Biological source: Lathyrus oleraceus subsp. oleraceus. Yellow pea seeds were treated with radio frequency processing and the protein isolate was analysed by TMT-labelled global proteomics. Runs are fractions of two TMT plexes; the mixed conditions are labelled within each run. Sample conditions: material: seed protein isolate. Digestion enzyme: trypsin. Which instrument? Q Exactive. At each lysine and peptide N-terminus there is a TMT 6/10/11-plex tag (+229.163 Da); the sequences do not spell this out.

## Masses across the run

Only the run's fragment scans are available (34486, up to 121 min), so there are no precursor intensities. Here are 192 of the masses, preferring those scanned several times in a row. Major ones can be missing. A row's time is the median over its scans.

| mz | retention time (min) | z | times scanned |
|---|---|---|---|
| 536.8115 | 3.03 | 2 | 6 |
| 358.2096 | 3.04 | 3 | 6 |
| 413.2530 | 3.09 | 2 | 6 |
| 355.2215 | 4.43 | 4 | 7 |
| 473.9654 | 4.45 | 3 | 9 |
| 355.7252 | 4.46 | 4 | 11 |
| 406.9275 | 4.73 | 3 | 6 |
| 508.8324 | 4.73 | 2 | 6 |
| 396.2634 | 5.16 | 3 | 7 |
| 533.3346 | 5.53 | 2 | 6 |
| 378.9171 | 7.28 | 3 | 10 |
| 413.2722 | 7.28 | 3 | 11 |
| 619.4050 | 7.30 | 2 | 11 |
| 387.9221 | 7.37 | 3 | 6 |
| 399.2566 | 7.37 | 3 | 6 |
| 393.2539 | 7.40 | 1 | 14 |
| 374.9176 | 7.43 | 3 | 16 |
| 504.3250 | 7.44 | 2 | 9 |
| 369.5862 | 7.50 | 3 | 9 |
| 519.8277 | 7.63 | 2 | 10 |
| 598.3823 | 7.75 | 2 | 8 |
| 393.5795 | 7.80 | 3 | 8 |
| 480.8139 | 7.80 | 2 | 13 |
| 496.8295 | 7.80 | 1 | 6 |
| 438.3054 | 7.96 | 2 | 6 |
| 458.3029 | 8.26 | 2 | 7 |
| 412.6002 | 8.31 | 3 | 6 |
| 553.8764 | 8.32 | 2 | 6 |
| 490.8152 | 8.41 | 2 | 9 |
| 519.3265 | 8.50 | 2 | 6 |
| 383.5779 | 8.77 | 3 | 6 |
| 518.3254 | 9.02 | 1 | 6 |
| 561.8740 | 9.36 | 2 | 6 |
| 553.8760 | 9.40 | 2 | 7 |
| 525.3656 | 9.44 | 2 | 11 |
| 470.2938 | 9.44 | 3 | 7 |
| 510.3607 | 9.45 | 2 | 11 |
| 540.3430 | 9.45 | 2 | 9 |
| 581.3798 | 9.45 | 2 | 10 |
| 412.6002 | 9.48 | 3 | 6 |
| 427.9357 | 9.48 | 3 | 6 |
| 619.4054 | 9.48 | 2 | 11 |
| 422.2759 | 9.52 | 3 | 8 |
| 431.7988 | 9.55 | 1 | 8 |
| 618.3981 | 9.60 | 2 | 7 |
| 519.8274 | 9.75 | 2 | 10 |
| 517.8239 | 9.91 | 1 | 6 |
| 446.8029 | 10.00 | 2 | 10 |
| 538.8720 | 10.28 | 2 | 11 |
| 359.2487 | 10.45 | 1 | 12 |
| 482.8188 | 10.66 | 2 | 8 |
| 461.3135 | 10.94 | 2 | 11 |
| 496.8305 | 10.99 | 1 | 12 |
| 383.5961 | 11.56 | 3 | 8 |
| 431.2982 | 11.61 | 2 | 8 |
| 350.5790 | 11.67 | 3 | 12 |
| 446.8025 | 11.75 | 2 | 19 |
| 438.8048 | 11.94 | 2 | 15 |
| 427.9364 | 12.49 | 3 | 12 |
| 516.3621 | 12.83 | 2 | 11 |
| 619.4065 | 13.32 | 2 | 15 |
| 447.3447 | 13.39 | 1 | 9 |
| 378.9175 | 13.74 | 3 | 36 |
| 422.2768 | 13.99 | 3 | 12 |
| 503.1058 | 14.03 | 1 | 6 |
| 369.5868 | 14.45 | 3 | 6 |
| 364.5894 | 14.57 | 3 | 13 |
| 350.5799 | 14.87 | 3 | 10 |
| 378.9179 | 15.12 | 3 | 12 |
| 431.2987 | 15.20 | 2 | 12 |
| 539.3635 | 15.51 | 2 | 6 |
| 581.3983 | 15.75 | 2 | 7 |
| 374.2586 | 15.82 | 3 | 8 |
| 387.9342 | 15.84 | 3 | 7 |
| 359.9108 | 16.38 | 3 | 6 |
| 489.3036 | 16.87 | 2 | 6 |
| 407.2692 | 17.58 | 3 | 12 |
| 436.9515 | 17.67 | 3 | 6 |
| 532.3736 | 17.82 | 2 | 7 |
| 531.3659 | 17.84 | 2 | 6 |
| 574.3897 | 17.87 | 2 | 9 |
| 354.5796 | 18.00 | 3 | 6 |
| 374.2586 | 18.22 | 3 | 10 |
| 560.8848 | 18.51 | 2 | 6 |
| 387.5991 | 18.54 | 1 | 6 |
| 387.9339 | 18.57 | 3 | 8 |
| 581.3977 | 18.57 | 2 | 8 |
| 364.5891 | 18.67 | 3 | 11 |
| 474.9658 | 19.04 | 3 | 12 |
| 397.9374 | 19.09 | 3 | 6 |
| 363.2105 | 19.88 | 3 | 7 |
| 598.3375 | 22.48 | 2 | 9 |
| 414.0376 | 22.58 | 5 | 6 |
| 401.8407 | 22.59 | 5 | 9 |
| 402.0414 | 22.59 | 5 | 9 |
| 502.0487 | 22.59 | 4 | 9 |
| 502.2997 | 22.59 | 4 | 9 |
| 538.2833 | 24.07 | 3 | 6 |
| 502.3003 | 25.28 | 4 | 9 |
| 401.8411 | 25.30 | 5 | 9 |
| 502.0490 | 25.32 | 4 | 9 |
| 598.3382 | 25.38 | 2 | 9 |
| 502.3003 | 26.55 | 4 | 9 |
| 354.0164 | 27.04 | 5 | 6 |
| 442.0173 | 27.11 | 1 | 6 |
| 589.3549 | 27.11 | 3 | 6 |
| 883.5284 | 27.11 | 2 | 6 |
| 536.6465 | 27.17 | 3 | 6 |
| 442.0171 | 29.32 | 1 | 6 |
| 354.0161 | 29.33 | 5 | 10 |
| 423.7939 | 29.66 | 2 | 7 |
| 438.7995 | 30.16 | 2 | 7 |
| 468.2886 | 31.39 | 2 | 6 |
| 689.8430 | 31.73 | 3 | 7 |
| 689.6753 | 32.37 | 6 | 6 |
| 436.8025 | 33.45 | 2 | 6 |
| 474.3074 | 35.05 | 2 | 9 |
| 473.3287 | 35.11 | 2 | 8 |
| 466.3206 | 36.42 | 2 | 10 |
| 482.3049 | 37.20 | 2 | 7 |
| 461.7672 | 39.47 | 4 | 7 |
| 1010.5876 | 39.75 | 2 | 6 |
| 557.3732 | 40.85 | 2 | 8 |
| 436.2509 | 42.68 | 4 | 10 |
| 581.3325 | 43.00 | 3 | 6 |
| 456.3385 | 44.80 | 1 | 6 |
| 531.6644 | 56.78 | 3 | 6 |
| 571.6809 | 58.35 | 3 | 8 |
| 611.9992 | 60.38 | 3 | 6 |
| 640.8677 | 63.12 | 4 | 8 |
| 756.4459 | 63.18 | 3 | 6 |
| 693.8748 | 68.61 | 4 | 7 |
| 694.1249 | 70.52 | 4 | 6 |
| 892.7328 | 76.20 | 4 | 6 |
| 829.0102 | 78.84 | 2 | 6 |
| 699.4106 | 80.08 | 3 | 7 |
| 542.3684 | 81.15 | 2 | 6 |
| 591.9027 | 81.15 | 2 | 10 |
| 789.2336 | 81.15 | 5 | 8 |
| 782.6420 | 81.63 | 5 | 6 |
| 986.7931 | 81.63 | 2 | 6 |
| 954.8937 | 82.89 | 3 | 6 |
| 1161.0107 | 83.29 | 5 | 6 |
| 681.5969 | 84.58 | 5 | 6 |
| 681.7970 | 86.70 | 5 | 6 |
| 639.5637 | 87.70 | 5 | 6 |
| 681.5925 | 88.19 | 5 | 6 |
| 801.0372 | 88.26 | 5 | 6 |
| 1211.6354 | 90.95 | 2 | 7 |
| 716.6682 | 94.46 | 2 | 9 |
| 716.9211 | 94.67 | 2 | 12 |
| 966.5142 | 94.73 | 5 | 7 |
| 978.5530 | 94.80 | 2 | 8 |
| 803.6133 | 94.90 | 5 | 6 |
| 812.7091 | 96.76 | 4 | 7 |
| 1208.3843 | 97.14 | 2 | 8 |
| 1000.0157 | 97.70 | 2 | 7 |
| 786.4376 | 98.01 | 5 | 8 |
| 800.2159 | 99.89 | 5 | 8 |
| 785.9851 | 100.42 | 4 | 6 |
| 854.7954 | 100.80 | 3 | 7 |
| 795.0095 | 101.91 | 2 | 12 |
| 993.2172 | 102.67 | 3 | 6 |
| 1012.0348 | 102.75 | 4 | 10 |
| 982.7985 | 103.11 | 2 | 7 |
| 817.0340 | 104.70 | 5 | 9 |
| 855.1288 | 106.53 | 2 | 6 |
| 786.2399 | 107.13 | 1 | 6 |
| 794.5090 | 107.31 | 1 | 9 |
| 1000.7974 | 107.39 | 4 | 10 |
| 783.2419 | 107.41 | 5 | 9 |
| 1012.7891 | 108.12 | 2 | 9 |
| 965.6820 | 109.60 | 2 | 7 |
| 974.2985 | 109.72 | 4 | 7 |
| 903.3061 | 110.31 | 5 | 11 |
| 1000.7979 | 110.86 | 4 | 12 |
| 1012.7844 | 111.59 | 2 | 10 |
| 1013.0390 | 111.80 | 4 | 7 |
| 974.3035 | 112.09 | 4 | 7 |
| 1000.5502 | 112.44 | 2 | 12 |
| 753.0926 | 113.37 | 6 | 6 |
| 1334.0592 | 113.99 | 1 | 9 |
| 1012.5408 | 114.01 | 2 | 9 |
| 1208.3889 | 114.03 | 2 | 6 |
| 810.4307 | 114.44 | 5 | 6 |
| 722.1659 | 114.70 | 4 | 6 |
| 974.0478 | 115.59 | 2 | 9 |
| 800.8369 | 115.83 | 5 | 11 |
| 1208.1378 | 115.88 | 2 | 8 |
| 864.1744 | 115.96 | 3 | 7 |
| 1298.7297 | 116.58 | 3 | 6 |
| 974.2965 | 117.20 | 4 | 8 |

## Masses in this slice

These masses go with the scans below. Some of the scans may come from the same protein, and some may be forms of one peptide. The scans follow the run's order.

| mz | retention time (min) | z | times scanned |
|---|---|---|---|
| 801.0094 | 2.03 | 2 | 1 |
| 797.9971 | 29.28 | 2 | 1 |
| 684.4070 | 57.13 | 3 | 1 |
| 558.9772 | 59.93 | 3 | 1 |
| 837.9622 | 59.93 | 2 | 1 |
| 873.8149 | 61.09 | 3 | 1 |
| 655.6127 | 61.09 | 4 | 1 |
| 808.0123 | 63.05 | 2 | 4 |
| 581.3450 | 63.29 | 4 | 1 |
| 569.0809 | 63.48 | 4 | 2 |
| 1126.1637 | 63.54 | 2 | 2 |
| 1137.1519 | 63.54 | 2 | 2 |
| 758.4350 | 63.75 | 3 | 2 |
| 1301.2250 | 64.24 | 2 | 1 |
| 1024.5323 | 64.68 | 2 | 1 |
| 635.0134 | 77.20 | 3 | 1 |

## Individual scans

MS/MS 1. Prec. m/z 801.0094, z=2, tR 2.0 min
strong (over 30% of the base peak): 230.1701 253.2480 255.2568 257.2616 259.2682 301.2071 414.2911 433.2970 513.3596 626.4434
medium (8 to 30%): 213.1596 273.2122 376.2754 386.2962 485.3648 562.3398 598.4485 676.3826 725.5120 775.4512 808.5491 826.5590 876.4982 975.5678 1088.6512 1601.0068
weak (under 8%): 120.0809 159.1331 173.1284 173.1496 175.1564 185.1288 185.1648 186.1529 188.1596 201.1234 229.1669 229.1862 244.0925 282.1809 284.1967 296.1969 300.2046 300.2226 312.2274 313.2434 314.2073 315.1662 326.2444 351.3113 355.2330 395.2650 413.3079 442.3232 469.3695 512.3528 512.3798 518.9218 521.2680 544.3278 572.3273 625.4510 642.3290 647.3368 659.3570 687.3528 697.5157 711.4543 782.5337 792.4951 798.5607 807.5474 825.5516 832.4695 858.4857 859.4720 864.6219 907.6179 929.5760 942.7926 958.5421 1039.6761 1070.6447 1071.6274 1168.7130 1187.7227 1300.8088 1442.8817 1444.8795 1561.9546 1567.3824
Ions assigned:
- 376.2754: y1 +K
- 433.2970: y2 +G
- 562.3398: y3 +E
- 676.3826: y4 +N
- 775.4512: y5 +V
- 876.4982: y6 +T
- 975.5678: y7 +V
- 1088.6512: y8 +I
- 1187.7227: y9 +V
- 1300.8088: y10 +I
- 301.2071: b1 +A
- 414.2911: b2 +I
- 513.3596: b3 +V
- 626.4434: b4 +I
- 725.5120: b5 +V
- 826.5590: b6 +T
- 1039.6761: b8 +VN
- 1168.7130: b9 +E
- 544.3278: y3-H2O
- 659.3570: y4-NH3
- 858.4857: y6-H2O
- 859.4720: y6-NH3
- 958.5421: y7-NH3
- 1070.6447: y8-H2O
- 1071.6274: y8-NH3
- 808.5491: b6-H2O
- 907.6179: b7-H2O
- 273.2122: a1
- 386.2962: a2
- 485.3648: a3
- 598.4485: a4
- 697.5157: a5
- 798.5607: a6
- 792.4951: p-NH3 2+
- 1601.0068: p
- 173.1284: int(VT-CO)
- 185.1648: int(IV-CO)
- 201.1234: int(VT)
- 213.1596: int(IV)
- 244.0925: int(NE)
- 296.1969: int(IVT-H2O)
- 312.2274: int(VIV)
- 314.2073: int(IVT)
- 315.1662: int(TVN)
- 326.2444: int(IVI)
- 230.1701: intact tag
Putative IDs:
- AIVIVTVNEGK | 99%

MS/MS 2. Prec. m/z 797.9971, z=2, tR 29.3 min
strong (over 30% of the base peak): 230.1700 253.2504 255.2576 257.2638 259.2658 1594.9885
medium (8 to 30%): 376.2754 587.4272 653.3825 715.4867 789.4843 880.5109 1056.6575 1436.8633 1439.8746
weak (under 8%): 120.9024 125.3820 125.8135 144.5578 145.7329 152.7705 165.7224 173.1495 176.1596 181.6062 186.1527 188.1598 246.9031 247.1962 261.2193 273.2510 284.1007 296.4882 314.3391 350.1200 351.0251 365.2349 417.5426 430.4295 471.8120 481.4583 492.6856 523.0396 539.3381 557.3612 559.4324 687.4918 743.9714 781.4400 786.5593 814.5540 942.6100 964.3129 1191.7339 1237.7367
Ions assigned:
- 376.2754: y1 +K
- 539.3381: y2 +Y
- 653.3825: y3 +N
- 781.4400: y4 +Q
- 880.5109: y5 +V
- 587.4272: b1 +K
- 715.4867: b2 +Q
- 814.5540: b3 +V
- 942.6100: b4 +Q
- 471.8120: b4 2+
- 1056.6575: b5 +N
- 559.4324: a1
- 687.4918: a2
- 786.5593: a3
- 789.4843: p-NH3 2+
- 1594.9885: p
- 230.1700: intact tag
Putative IDs:
- KQVQNYK | 99%

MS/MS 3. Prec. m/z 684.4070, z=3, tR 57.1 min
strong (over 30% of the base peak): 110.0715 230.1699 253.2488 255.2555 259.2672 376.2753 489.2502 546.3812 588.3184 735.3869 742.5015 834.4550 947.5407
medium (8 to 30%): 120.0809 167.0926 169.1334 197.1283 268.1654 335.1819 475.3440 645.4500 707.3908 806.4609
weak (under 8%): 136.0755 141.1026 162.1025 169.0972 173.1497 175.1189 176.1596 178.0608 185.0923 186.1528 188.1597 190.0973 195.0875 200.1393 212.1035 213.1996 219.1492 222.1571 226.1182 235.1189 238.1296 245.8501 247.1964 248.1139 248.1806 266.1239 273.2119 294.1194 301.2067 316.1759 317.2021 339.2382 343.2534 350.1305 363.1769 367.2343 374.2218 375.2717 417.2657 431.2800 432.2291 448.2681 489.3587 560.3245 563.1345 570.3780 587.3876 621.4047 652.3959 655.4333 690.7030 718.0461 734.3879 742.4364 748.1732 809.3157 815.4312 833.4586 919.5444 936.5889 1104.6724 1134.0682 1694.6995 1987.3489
Ions assigned:
- 376.2753: y1 +K
- 475.3440: y2 +V
- 546.3812: y3 +A
- 645.4500: y4 +V
- 742.5015: y5 +P
- 936.5889: y7 +GH
- 1104.6724: y9 +PA
- 317.2021: b1 +S
- 374.2218: b2 +G
- 489.2502: b3 +D
- 588.3184: b4 +V
- 735.3869: b5 +F
- 834.4550: b6 +V
- 947.5407: b7 +I
- 560.3245: a4
- 707.3908: a5
- 806.4609: a6
- 919.5444: a7
- 141.1026: int(PA-CO)
- 167.0926: int(GH-CO)
- 169.0972: int(PA)
- 169.1334: int(PV-CO)
- 195.0875: int(GH)
- 197.1283: int(PV)
- 226.1182: int(PAG)
- 235.1189: int(HP)
- 266.1239: int(AGH)
- 268.1654: int(PVA)
- 363.1769: int(PAGH)
- 367.2343: int(PVAV)
- 110.0715: imm. H
- 120.0809: imm. F
- 230.1699: intact tag
Putative IDs:
- SGDVFVIPAGHPVAVK | 99%

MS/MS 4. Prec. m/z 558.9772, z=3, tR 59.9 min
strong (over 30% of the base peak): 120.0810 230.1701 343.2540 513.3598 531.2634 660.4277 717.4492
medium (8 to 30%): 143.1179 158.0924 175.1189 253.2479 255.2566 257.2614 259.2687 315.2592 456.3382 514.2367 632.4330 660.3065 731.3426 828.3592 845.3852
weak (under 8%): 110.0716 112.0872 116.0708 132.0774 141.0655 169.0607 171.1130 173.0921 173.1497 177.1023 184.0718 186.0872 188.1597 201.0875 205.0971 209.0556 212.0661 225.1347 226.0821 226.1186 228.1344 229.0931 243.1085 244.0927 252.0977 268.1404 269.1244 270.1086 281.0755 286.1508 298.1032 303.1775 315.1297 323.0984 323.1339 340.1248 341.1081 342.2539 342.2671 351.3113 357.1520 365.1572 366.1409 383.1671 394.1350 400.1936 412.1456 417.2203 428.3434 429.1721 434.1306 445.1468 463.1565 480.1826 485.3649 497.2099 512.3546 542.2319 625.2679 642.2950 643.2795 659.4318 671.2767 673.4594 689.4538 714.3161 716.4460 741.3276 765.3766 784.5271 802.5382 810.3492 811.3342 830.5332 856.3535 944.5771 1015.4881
Ions assigned:
- 175.1189: y1 +R
- 303.1775: y2 +Q
- 417.2203: y3 +N
- 531.2634: y4 +N
- 660.3065: y5 +E
- 731.3426: y6 +A
- 845.3852: y7 +N
- 1015.4881: y9 +GI
- 343.2540: b1 +L
- 456.3382: b2 +L
- 513.3598: b3 +G
- 660.4277: b4 +F
- 717.4492: b5 +G
- 830.5332: b6 +I
- 944.5771: b7 +N
- 158.0924: y1-NH3
- 286.1508: y2-NH3
- 400.1936: y3-NH3
- 514.2367: y4-NH3
- 642.2950: y5-H2O
- 643.2795: y5-NH3
- 714.3161: y6-NH3
- 828.3592: y7-NH3
- 315.2592: a1
- 428.3434: a2
- 485.3649: a3
- 632.4330: a4
- 689.4538: a5
- 802.5382: a6
- 143.1179: int(LG-CO)
- 171.1130: int(LG)
- 173.0921: int(AE-CO)
- 177.1023: int(GF-CO)
- 186.0872: int(NA)
- 201.0875: int(AE)
- 205.0971: int(GF)
- 226.0821: int(EN-H2O)
- 228.1344: int(IN)
- 229.0931: int(NN)
- 243.1085: int(NQ)
- 244.0927: int(EN)
- 315.1297: int(NAE)
- 357.1520: int(NNQ)
- 429.1721: int(NAEN)
- 112.0872: imm. R-NH3
- 120.0810: imm. F
- 230.1701: intact tag
Putative IDs:
- LLGFGINAENNQR | 99%

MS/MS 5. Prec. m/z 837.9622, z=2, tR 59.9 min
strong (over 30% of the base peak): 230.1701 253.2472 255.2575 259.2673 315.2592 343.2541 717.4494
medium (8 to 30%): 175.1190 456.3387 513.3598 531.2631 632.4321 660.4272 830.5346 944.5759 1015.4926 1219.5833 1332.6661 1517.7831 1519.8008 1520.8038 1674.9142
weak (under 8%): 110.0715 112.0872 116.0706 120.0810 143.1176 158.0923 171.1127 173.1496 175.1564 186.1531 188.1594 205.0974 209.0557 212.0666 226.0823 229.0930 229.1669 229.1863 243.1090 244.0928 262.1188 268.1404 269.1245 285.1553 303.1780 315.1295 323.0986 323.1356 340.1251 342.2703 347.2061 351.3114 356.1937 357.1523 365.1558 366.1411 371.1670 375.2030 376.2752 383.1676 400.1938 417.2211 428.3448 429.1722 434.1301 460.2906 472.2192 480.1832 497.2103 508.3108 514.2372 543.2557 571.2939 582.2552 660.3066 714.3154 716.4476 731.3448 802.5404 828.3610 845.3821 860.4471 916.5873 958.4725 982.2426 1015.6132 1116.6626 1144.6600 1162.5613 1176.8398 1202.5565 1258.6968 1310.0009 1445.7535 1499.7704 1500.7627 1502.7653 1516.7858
The same neutral mass as scan 4, in a different charge state and at about the same time. The peaks in common include that scan's y1, y2, y3, y4, y5, y6, y7 and y9.
Ions assigned:
- 175.1190: y1 +R
- 303.1780: y2 +Q
- 417.2211: y3 +N
- 531.2631: y4 +N
- 660.3066: y5 +E
- 731.3448: y6 +A
- 845.3821: y7 +N
- 958.4725: y8 +I
- 1015.4926: y9 +G
- 1162.5613: y10 +F
- 1219.5833: y11 +G
- 1332.6661: y12 +L
- 343.2541: b1 +L
- 456.3387: b2 +L
- 513.3598: b3 +G
- 660.4272: b4 +F
- 717.4494: b5 +G
- 830.5346: b6 +I
- 944.5759: b7 +N
- 1015.6132: b8 +A
- 1144.6600: b9 +E
- 1258.6968: b10 +N
- 158.0923: y1-NH3
- 400.1938: y3-NH3
- 514.2372: y4-NH3
- 714.3154: y6-NH3
- 828.3610: y7-NH3
- 1202.5565: y11-NH3
- 315.2592: a1
- 428.3448: a2
- 632.4321: a4
- 802.5404: a6
- 916.5873: a7
- 1116.6626: a9
- 1674.9142: p
- 143.1176: int(LG-CO)
- 171.1127: int(LG)
- 205.0974: int(GF)
- 226.0823: int(EN-H2O)
- 229.0930: int(NN)
- 243.1090: int(NQ)
- 244.0928: int(EN)
- 262.1188: int(GFG)
- 285.1553: int(GIN)
- 315.1295: int(NAE)
- 356.1937: int(GINA)
- 357.1523: int(NNQ)
- 375.2030: int(LGFG)
- 429.1722: int(NAEN)
- 112.0872: imm. R-NH3
- 120.0810: imm. F
- 230.1701: intact tag
Putative IDs:
- LLGFGINAENNQR | 99%

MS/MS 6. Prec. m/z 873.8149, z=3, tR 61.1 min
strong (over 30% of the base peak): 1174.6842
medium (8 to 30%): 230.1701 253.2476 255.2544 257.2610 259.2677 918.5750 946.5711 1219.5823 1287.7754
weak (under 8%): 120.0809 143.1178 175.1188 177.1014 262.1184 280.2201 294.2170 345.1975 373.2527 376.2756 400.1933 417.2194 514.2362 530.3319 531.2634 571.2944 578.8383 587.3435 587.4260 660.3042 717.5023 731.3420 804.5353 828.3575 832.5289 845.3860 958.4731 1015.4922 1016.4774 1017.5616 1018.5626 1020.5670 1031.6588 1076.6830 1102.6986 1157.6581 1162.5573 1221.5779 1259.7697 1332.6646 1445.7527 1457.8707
Compared with scan 5, this peptide measures about 944.51 Da heavier. Shared peaks include scan 5's y5, y6, y7, y8, y9, y10, y11 and y12. Shifted by that mass: that scan's b1 to 1287.7754 (b8 here), b3 to 1457.8707 (b10 here).
Ions assigned:
- 175.1188: y1 +R
- 417.2194: y3 +NQ
- 531.2634: y4 +N
- 660.3042: y5 +E
- 731.3420: y6 +A
- 845.3860: y7 +N
- 958.4731: y8 +I
- 1015.4922: y9 +G
- 1162.5573: y10 +F
- 1219.5823: y11 +G
- 1332.6646: y12 +L
- 1445.7527: y13 +L
- 587.4260: b1 +K
- 294.2170: b1 2+
- 373.2527: b3 2+ +AS
- 832.5289: b4 +S
- 946.5711: b5 +N
- 530.3319: b6 2+ +L
- 1174.6842: b7 +D
- 1287.7754: b8 +L
- 1457.8707: b10 +LG
- 400.1933: y3-NH3
- 514.2362: y4-NH3
- 828.3575: y7-NH3
- 1157.6581: b7-NH3
- 578.8383: b7-H2O 2+
- 717.5023: a3
- 804.5353: a4
- 918.5750: a5
- 1259.7697: a8
- 262.1184: int(GFG)
- 120.0809: imm. F
- 230.1701: intact tag
Putative IDs:
- KASSNLDLLGFGINAENNQR | 99%

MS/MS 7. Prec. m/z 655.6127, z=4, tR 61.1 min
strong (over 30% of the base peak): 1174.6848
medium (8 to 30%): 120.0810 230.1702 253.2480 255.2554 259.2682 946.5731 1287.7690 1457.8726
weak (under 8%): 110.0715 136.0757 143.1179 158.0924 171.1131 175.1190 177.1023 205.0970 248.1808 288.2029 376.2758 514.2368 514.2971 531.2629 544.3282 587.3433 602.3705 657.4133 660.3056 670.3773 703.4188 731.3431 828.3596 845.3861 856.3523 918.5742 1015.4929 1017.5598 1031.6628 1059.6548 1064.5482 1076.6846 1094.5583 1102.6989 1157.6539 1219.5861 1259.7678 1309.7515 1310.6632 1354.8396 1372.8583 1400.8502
The same neutral mass as scan 6, at another charge and at about the same time. The peaks in common include that scan's b10, y1, y4, y5, y6, y7, y9 and y11.
Ions assigned:
- 175.1190: y1 +R
- 531.2629: y4 +NNQ
- 660.3056: y5 +E
- 731.3431: y6 +A
- 845.3861: y7 +N
- 1015.4929: y9 +GI
- 1219.5861: y11 +GF
- 946.5731: b5
- 1059.6548: b6 +L
- 1174.6848: b7 +D
- 1287.7690: b8 +L
- 1400.8502: b9 +L
- 1457.8726: b10 +G
- 158.0924: y1-NH3
- 514.2368: y4-NH3
- 828.3596: y7-NH3
- 1157.6539: b7-NH3
- 918.5742: a5
- 1031.6628: a6
- 1259.7678: a8
- 1372.8583: a9
- 143.1179: int(LG-CO)
- 171.1131: int(LG)
- 177.1023: int(GF-CO)
- 205.0970: int(GF)
- 120.0810: imm. F
- 230.1702: intact tag
Putative IDs:
- KASSNLDLLGFGINAENNQR | 99%

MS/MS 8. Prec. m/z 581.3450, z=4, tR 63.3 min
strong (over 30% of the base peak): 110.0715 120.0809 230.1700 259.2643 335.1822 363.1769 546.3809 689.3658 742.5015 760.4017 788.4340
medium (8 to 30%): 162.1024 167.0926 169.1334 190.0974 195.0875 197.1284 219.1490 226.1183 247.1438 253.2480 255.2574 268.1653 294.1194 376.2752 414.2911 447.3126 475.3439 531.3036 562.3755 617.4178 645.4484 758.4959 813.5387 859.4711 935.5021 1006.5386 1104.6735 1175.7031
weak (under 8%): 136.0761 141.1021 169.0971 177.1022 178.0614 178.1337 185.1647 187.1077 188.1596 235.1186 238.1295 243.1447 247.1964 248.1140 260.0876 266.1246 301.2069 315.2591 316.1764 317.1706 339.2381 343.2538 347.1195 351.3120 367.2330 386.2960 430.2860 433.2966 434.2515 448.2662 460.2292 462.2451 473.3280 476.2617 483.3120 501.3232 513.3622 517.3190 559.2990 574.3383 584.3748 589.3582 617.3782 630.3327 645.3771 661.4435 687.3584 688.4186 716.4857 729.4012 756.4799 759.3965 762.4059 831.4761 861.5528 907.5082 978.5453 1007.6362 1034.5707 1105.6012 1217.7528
Ions assigned:
- 447.3126: y2 +KA
- 546.3809: y3 +V
- 617.4178: y4 +A
- 716.4857: y5 +V
- 813.5387: y6 +P
- 1175.7031: y10
- 343.2538: b1 +L
- 430.2860: b2 +S
- 517.3190: b3 +S
- 574.3383: b4 +G
- 689.3658: b5 +D
- 788.4340: b6 +V
- 935.5021: b7 +F
- 1034.5707: b8 +V
- 315.2591: a1
- 907.5082: a7
- 226.1183: int(PAG)
- 260.0876: int(SGD)
- 266.1246: int(AGH)
- 268.1653: int(PVA)
- 347.1195: int(SSGD)
- 363.1769: int(PAGH)
- 367.2330: int(PVAV)
- 460.2292: int(PAGHP)
- 559.2990: int(PAGHPV)
- 110.0715: imm. H
- 120.0809: imm. F
- 230.1700: intact tag
Putative IDs:
- LSSGDVFVIPAGHPVAVKA | 98%

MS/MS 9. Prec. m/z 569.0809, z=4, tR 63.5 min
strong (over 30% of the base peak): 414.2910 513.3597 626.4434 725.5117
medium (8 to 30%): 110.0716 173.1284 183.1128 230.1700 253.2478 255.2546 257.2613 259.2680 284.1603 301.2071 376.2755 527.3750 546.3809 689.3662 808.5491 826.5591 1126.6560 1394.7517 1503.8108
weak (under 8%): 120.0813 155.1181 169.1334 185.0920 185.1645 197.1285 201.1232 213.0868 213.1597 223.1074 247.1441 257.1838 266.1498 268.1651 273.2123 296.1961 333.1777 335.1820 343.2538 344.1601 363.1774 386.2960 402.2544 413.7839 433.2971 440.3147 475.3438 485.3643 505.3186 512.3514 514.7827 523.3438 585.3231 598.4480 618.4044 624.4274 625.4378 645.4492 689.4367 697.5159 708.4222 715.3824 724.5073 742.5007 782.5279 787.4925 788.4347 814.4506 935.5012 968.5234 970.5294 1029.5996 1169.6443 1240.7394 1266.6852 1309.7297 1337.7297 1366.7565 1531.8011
Ions assigned: -
Putative IDs: no confident match

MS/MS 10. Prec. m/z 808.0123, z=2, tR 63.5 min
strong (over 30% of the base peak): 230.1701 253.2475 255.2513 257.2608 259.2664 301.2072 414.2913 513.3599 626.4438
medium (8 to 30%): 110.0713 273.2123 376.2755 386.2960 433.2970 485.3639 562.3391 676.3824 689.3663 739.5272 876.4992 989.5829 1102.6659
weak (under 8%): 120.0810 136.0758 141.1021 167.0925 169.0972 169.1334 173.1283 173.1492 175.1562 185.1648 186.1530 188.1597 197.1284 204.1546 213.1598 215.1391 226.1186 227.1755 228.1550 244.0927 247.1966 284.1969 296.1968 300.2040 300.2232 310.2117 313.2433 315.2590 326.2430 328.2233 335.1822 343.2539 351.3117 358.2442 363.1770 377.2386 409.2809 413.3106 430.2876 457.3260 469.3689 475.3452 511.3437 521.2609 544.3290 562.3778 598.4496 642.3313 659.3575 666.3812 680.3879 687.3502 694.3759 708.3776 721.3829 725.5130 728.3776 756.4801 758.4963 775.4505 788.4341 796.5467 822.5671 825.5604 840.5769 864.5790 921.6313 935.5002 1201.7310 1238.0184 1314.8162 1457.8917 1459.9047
Ions assigned: -
Putative IDs: unidentified

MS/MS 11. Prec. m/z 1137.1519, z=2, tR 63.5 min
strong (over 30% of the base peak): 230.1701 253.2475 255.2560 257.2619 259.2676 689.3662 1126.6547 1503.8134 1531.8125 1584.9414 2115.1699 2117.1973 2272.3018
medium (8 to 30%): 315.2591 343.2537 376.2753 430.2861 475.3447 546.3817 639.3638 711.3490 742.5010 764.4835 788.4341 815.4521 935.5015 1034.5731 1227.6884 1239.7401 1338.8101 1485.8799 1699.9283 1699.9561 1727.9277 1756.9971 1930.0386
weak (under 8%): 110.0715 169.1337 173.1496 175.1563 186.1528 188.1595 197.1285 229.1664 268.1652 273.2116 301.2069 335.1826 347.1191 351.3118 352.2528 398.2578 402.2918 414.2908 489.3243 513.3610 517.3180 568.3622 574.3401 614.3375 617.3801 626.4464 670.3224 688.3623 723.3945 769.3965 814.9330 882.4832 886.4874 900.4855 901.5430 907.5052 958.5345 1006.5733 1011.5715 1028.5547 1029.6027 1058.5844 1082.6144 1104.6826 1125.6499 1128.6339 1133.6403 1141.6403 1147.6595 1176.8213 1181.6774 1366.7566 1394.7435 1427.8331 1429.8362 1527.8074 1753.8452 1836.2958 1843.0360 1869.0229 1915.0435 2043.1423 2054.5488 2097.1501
Ions assigned: -
Putative IDs: no peptide assigned

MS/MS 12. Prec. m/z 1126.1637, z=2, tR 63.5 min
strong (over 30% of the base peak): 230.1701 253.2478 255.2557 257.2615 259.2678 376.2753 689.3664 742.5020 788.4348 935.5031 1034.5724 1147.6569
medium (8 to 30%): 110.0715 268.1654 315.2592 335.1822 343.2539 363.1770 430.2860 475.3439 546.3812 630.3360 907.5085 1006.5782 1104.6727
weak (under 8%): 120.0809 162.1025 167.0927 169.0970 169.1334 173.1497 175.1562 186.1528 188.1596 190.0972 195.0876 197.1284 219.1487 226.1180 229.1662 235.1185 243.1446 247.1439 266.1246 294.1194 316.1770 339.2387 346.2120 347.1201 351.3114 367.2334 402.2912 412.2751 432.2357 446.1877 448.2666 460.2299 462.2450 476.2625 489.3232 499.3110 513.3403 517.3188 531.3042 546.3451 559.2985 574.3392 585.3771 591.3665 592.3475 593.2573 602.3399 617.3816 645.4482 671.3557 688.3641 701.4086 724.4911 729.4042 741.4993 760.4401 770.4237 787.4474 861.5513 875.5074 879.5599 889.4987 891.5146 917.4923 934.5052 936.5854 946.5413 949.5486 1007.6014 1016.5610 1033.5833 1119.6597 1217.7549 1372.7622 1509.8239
Relative to scan 8, this peptide measures about 71.04 Da lighter. The peaks in common include that scan's b1, b2, b3, b4, b5, b6, b7 and b8. Moved by the same mass: scan 8's y2 to 376.2753 (y1 here), y3 to 475.3439 (y2 here), y4 to 546.3812 (y3 here), y5 to 645.4482 (y4 here), y6 to 742.5020 (y5 here).
Ions assigned:
- 376.2753: y1 +K
- 475.3439: y2 +V
- 546.3812: y3 +A
- 645.4482: y4 +V
- 742.5020: y5 +P
- 879.5599: y6 +H
- 936.5854: y7 +G
- 1104.6727: y9 +PA
- 1217.7549: y10 +I
- 343.2539: b1 +L
- 430.2860: b2 +S
- 517.3188: b3 +S
- 574.3392: b4 +G
- 689.3664: b5 +D
- 788.4348: b6 +V
- 935.5031: b7 +F
- 1034.5724: b8 +V
- 1147.6569: b9 +I
- 1372.7622: b12 +PAG
- 1509.8239: b13 +H
- 412.2751: b2-H2O
- 499.3110: b3-H2O
- 671.3557: b5-H2O
- 770.4237: b6-H2O
- 917.4923: b7-H2O
- 1016.5610: b8-H2O
- 315.2592: a1
- 402.2912: a2
- 489.3232: a3
- 546.3451: a4
- 760.4401: a6
- 907.5085: a7
- 1006.5782: a8
- 1119.6597: a9
- 167.0927: int(GH-CO)
- 169.0970: int(PA)
- 169.1334: int(PV-CO)
- 195.0876: int(GH)
- 197.1284: int(PV)
- 219.1487: int(VF-CO)
- 226.1180: int(PAG)
- 235.1185: int(HP)
- 247.1439: int(VF)
- 266.1246: int(AGH)
- 268.1654: int(PVA)
- 346.2120: int(VFV)
- 347.1201: int(SSGD)
- 363.1770: int(PAGH)
- 367.2334: int(PVAV)
- 460.2299: int(PAGHP)
- 559.2985: int(PAGHPV)
- 110.0715: imm. H
- 120.0809: imm. F
- 230.1701: intact tag
Putative IDs:
- LSSGDVFVIPAGHPVAVK | 99%

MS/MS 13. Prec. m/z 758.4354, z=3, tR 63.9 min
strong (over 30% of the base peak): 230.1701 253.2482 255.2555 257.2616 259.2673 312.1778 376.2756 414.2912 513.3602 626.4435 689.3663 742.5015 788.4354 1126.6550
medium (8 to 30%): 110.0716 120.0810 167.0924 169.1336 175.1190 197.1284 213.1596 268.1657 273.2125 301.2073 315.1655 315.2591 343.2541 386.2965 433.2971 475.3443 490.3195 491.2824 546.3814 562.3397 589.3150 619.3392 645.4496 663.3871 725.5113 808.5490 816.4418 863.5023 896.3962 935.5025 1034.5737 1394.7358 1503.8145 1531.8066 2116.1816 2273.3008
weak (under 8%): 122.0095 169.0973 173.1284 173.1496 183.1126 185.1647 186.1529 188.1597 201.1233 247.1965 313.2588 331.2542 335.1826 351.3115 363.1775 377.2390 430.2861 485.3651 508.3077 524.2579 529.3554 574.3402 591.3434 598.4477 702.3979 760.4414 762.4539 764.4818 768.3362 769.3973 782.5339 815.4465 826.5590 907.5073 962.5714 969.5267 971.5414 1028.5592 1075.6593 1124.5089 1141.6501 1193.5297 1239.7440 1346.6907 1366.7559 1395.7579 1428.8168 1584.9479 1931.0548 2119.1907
Ions assigned: -
Putative IDs: no peptide assigned

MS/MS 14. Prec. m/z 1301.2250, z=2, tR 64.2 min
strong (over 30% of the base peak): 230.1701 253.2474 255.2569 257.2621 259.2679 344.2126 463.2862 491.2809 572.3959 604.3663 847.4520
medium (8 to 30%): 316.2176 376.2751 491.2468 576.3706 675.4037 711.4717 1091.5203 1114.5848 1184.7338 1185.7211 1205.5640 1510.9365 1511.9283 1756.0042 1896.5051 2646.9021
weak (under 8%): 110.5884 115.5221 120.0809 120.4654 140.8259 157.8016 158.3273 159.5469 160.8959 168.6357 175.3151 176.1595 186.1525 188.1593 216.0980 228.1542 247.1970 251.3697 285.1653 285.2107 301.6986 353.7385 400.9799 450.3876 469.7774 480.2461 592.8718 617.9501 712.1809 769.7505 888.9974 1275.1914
Ions assigned:
- 376.2751: y1 +K
- 572.3959: y3 +PV
- 1184.7338: y8
- 1510.9365: y11 +NVI
- 344.2126: b1 +N
- 491.2809: b2 +F
- 604.3663: b3 +L
- 675.4037: b4 +A
- 847.4520: b6 +GD
- 1091.5203: b8 +ED
- 1205.5640: b9 +N
- 711.4717: y4-NH3
- 316.2176: a1
- 463.2862: a2
- 576.3706: a3
- 216.0980: int(SQ)
- 285.1653: int(QR)
- 120.0809: imm. F
- 230.1701: intact tag
- 1511.9283: y11 M+1
Putative IDs:
- NFLAGDEDNVISQIQRPVK | 99%

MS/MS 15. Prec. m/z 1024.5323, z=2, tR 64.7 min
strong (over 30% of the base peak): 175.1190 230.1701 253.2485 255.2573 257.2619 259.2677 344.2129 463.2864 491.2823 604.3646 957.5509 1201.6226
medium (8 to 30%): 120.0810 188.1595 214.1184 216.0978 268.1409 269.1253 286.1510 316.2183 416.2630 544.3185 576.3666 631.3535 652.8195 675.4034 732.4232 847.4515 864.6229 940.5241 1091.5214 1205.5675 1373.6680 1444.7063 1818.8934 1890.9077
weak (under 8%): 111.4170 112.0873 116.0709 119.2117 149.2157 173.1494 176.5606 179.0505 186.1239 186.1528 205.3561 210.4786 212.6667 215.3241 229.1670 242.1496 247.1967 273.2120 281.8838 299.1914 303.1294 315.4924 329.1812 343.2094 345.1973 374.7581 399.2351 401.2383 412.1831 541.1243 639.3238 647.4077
Relative to scan 14, this peptide measures about 553.39 Da lighter. Recurring here: scan 14's b1, b2, b3, b4, b6, b8 and b9. Moved by the same mass: scan 14's y8 to 631.3535 (y5 here), y11 to 957.5509 (y8 here).
Ions assigned:
- 175.1190: y1 +R
- 416.2630: y3 +IQ
- 544.3185: y4 +Q
- 631.3535: y5 +S
- 957.5509: y8 +NVI
- 1201.6226: y10 +ED
- 1373.6680: y12 +GD
- 1444.7063: y13 +A
- 344.2129: b1 +N
- 491.2823: b2 +F
- 604.3646: b3 +L
- 675.4034: b4 +A
- 732.4232: b5 +G
- 847.4515: b6 +D
- 1091.5214: b8 +ED
- 1205.5675: b9 +N
- 286.1510: y2-NH3
- 399.2351: y3-NH3
- 940.5241: y8-NH3
- 316.2183: a1
- 463.2864: a2
- 576.3666: a3
- 647.4077: a4
- 186.1239: int(NV-CO)
- 214.1184: int(NV)
- 216.0978: int(SQ)
- 242.1496: int(QI)
- 329.1812: int(ISQ)
- 112.0873: imm. R-NH3
- 120.0810: imm. F
- 230.1701: intact tag
Putative IDs:
- NFLAGDEDNVISQIQR | 99%

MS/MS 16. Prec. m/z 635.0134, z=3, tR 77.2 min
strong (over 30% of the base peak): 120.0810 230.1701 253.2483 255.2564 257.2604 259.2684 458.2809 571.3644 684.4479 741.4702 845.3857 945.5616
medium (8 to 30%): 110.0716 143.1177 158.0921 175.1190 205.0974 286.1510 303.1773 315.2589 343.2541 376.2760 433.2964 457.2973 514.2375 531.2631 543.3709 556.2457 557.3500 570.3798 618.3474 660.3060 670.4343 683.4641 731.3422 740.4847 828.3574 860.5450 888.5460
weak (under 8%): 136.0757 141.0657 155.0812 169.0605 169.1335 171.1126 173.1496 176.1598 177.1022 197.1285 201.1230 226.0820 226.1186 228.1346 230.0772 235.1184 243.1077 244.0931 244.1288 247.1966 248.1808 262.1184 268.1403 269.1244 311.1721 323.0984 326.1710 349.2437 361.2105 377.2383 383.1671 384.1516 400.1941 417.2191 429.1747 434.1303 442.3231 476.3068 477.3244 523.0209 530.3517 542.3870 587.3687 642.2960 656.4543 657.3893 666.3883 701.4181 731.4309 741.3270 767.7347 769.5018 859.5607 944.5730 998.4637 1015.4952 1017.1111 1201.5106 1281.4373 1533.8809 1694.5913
Against scan 5, the neutral mass is about 228.11 Da heavier. Shared peaks include scan 5's y1, y2, y3, y4, y5, y6, y7 and y9. Shifted by that mass: that scan's b2 to 684.4479 (b4 here), b3 to 741.4702 (b5 here), b4 to 888.5460 (b6 here), b5 to 945.5616 (b7 here).
Ions assigned:
- 175.1190: y1 +R
- 303.1773: y2 +Q
- 417.2191: y3 +N
- 531.2631: y4 +N
- 660.3060: y5 +E
- 731.3422: y6 +A
- 845.3857: y7 +N
- 1015.4952: y9 +GI
- 343.2541: b1 +L
- 458.2809: b2 +D
- 571.3644: b3 +L
- 684.4479: b4 +L
- 741.4702: b5 +G
- 888.5460: b6 +F
- 945.5616: b7 +G
- 158.0921: y1-NH3
- 286.1510: y2-NH3
- 400.1941: y3-NH3
- 514.2375: y4-NH3
- 642.2960: y5-H2O
- 828.3574: y7-NH3
- 998.4637: y9-NH3
- 315.2589: a1
- 543.3709: a3
- 656.4543: a4
- 860.5450: a6
- 143.1177: int(LG-CO)
- 171.1126: int(LG)
- 177.1022: int(GF-CO)
- 205.0974: int(GF)
- 226.0820: int(EN-H2O)
- 228.1346: int(IN)
- 243.1077: int(NQ)
- 244.0931: int(EN)
- 262.1184: int(GFG)
- 429.1747: int(NAEN)
- 120.0810: imm. F
- 230.1701: intact tag
Putative IDs:
- LDLLGFGINAENNQR | 99%

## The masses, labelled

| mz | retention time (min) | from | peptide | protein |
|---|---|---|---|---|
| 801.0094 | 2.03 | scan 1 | AIVIVTVNEGK | Vicilin (P13918) |
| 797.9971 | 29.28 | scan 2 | KQVQNYK | Vicilin (P13918) |
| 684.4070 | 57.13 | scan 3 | SGDVFVIPAGHPVAVK | Vicilin (P13918) |
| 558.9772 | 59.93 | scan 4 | LLGFGINAENNQR | Vicilin (P13918) |
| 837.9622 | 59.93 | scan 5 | LLGFGINAENNQR | Vicilin (P13918) |
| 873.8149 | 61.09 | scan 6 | KASSNLDLLGFGINAENNQR | Vicilin (P13918) |
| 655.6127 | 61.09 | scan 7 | KASSNLDLLGFGINAENNQR | Vicilin (P13918) |
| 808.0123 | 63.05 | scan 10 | unknown | - |
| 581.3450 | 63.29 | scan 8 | LSSGDVFVIPAGHPVAVKA | Vicilin (P13918) |
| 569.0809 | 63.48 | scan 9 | unknown | - |
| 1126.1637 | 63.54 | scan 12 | LSSGDVFVIPAGHPVAVK | Vicilin (P13918) |
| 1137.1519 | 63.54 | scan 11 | unknown | - |
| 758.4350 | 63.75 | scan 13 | unknown | - |
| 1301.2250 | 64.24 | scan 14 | NFLAGDEDNVISQIQRPVK | Vicilin (P13918) |
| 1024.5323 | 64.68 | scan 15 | NFLAGDEDNVISQIQR | Vicilin (P13918) |
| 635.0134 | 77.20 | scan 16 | LDLLGFGINAENNQR | Vicilin (P13918) |

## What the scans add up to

- Scans 1, 2, 3, 4, 5, 6, 7, 8, 12, 14, 15 and 16: 10 peptides of Vicilin (P13918). These scans cover residues 307-317, 350-356 and 359-414 of its 459 residues.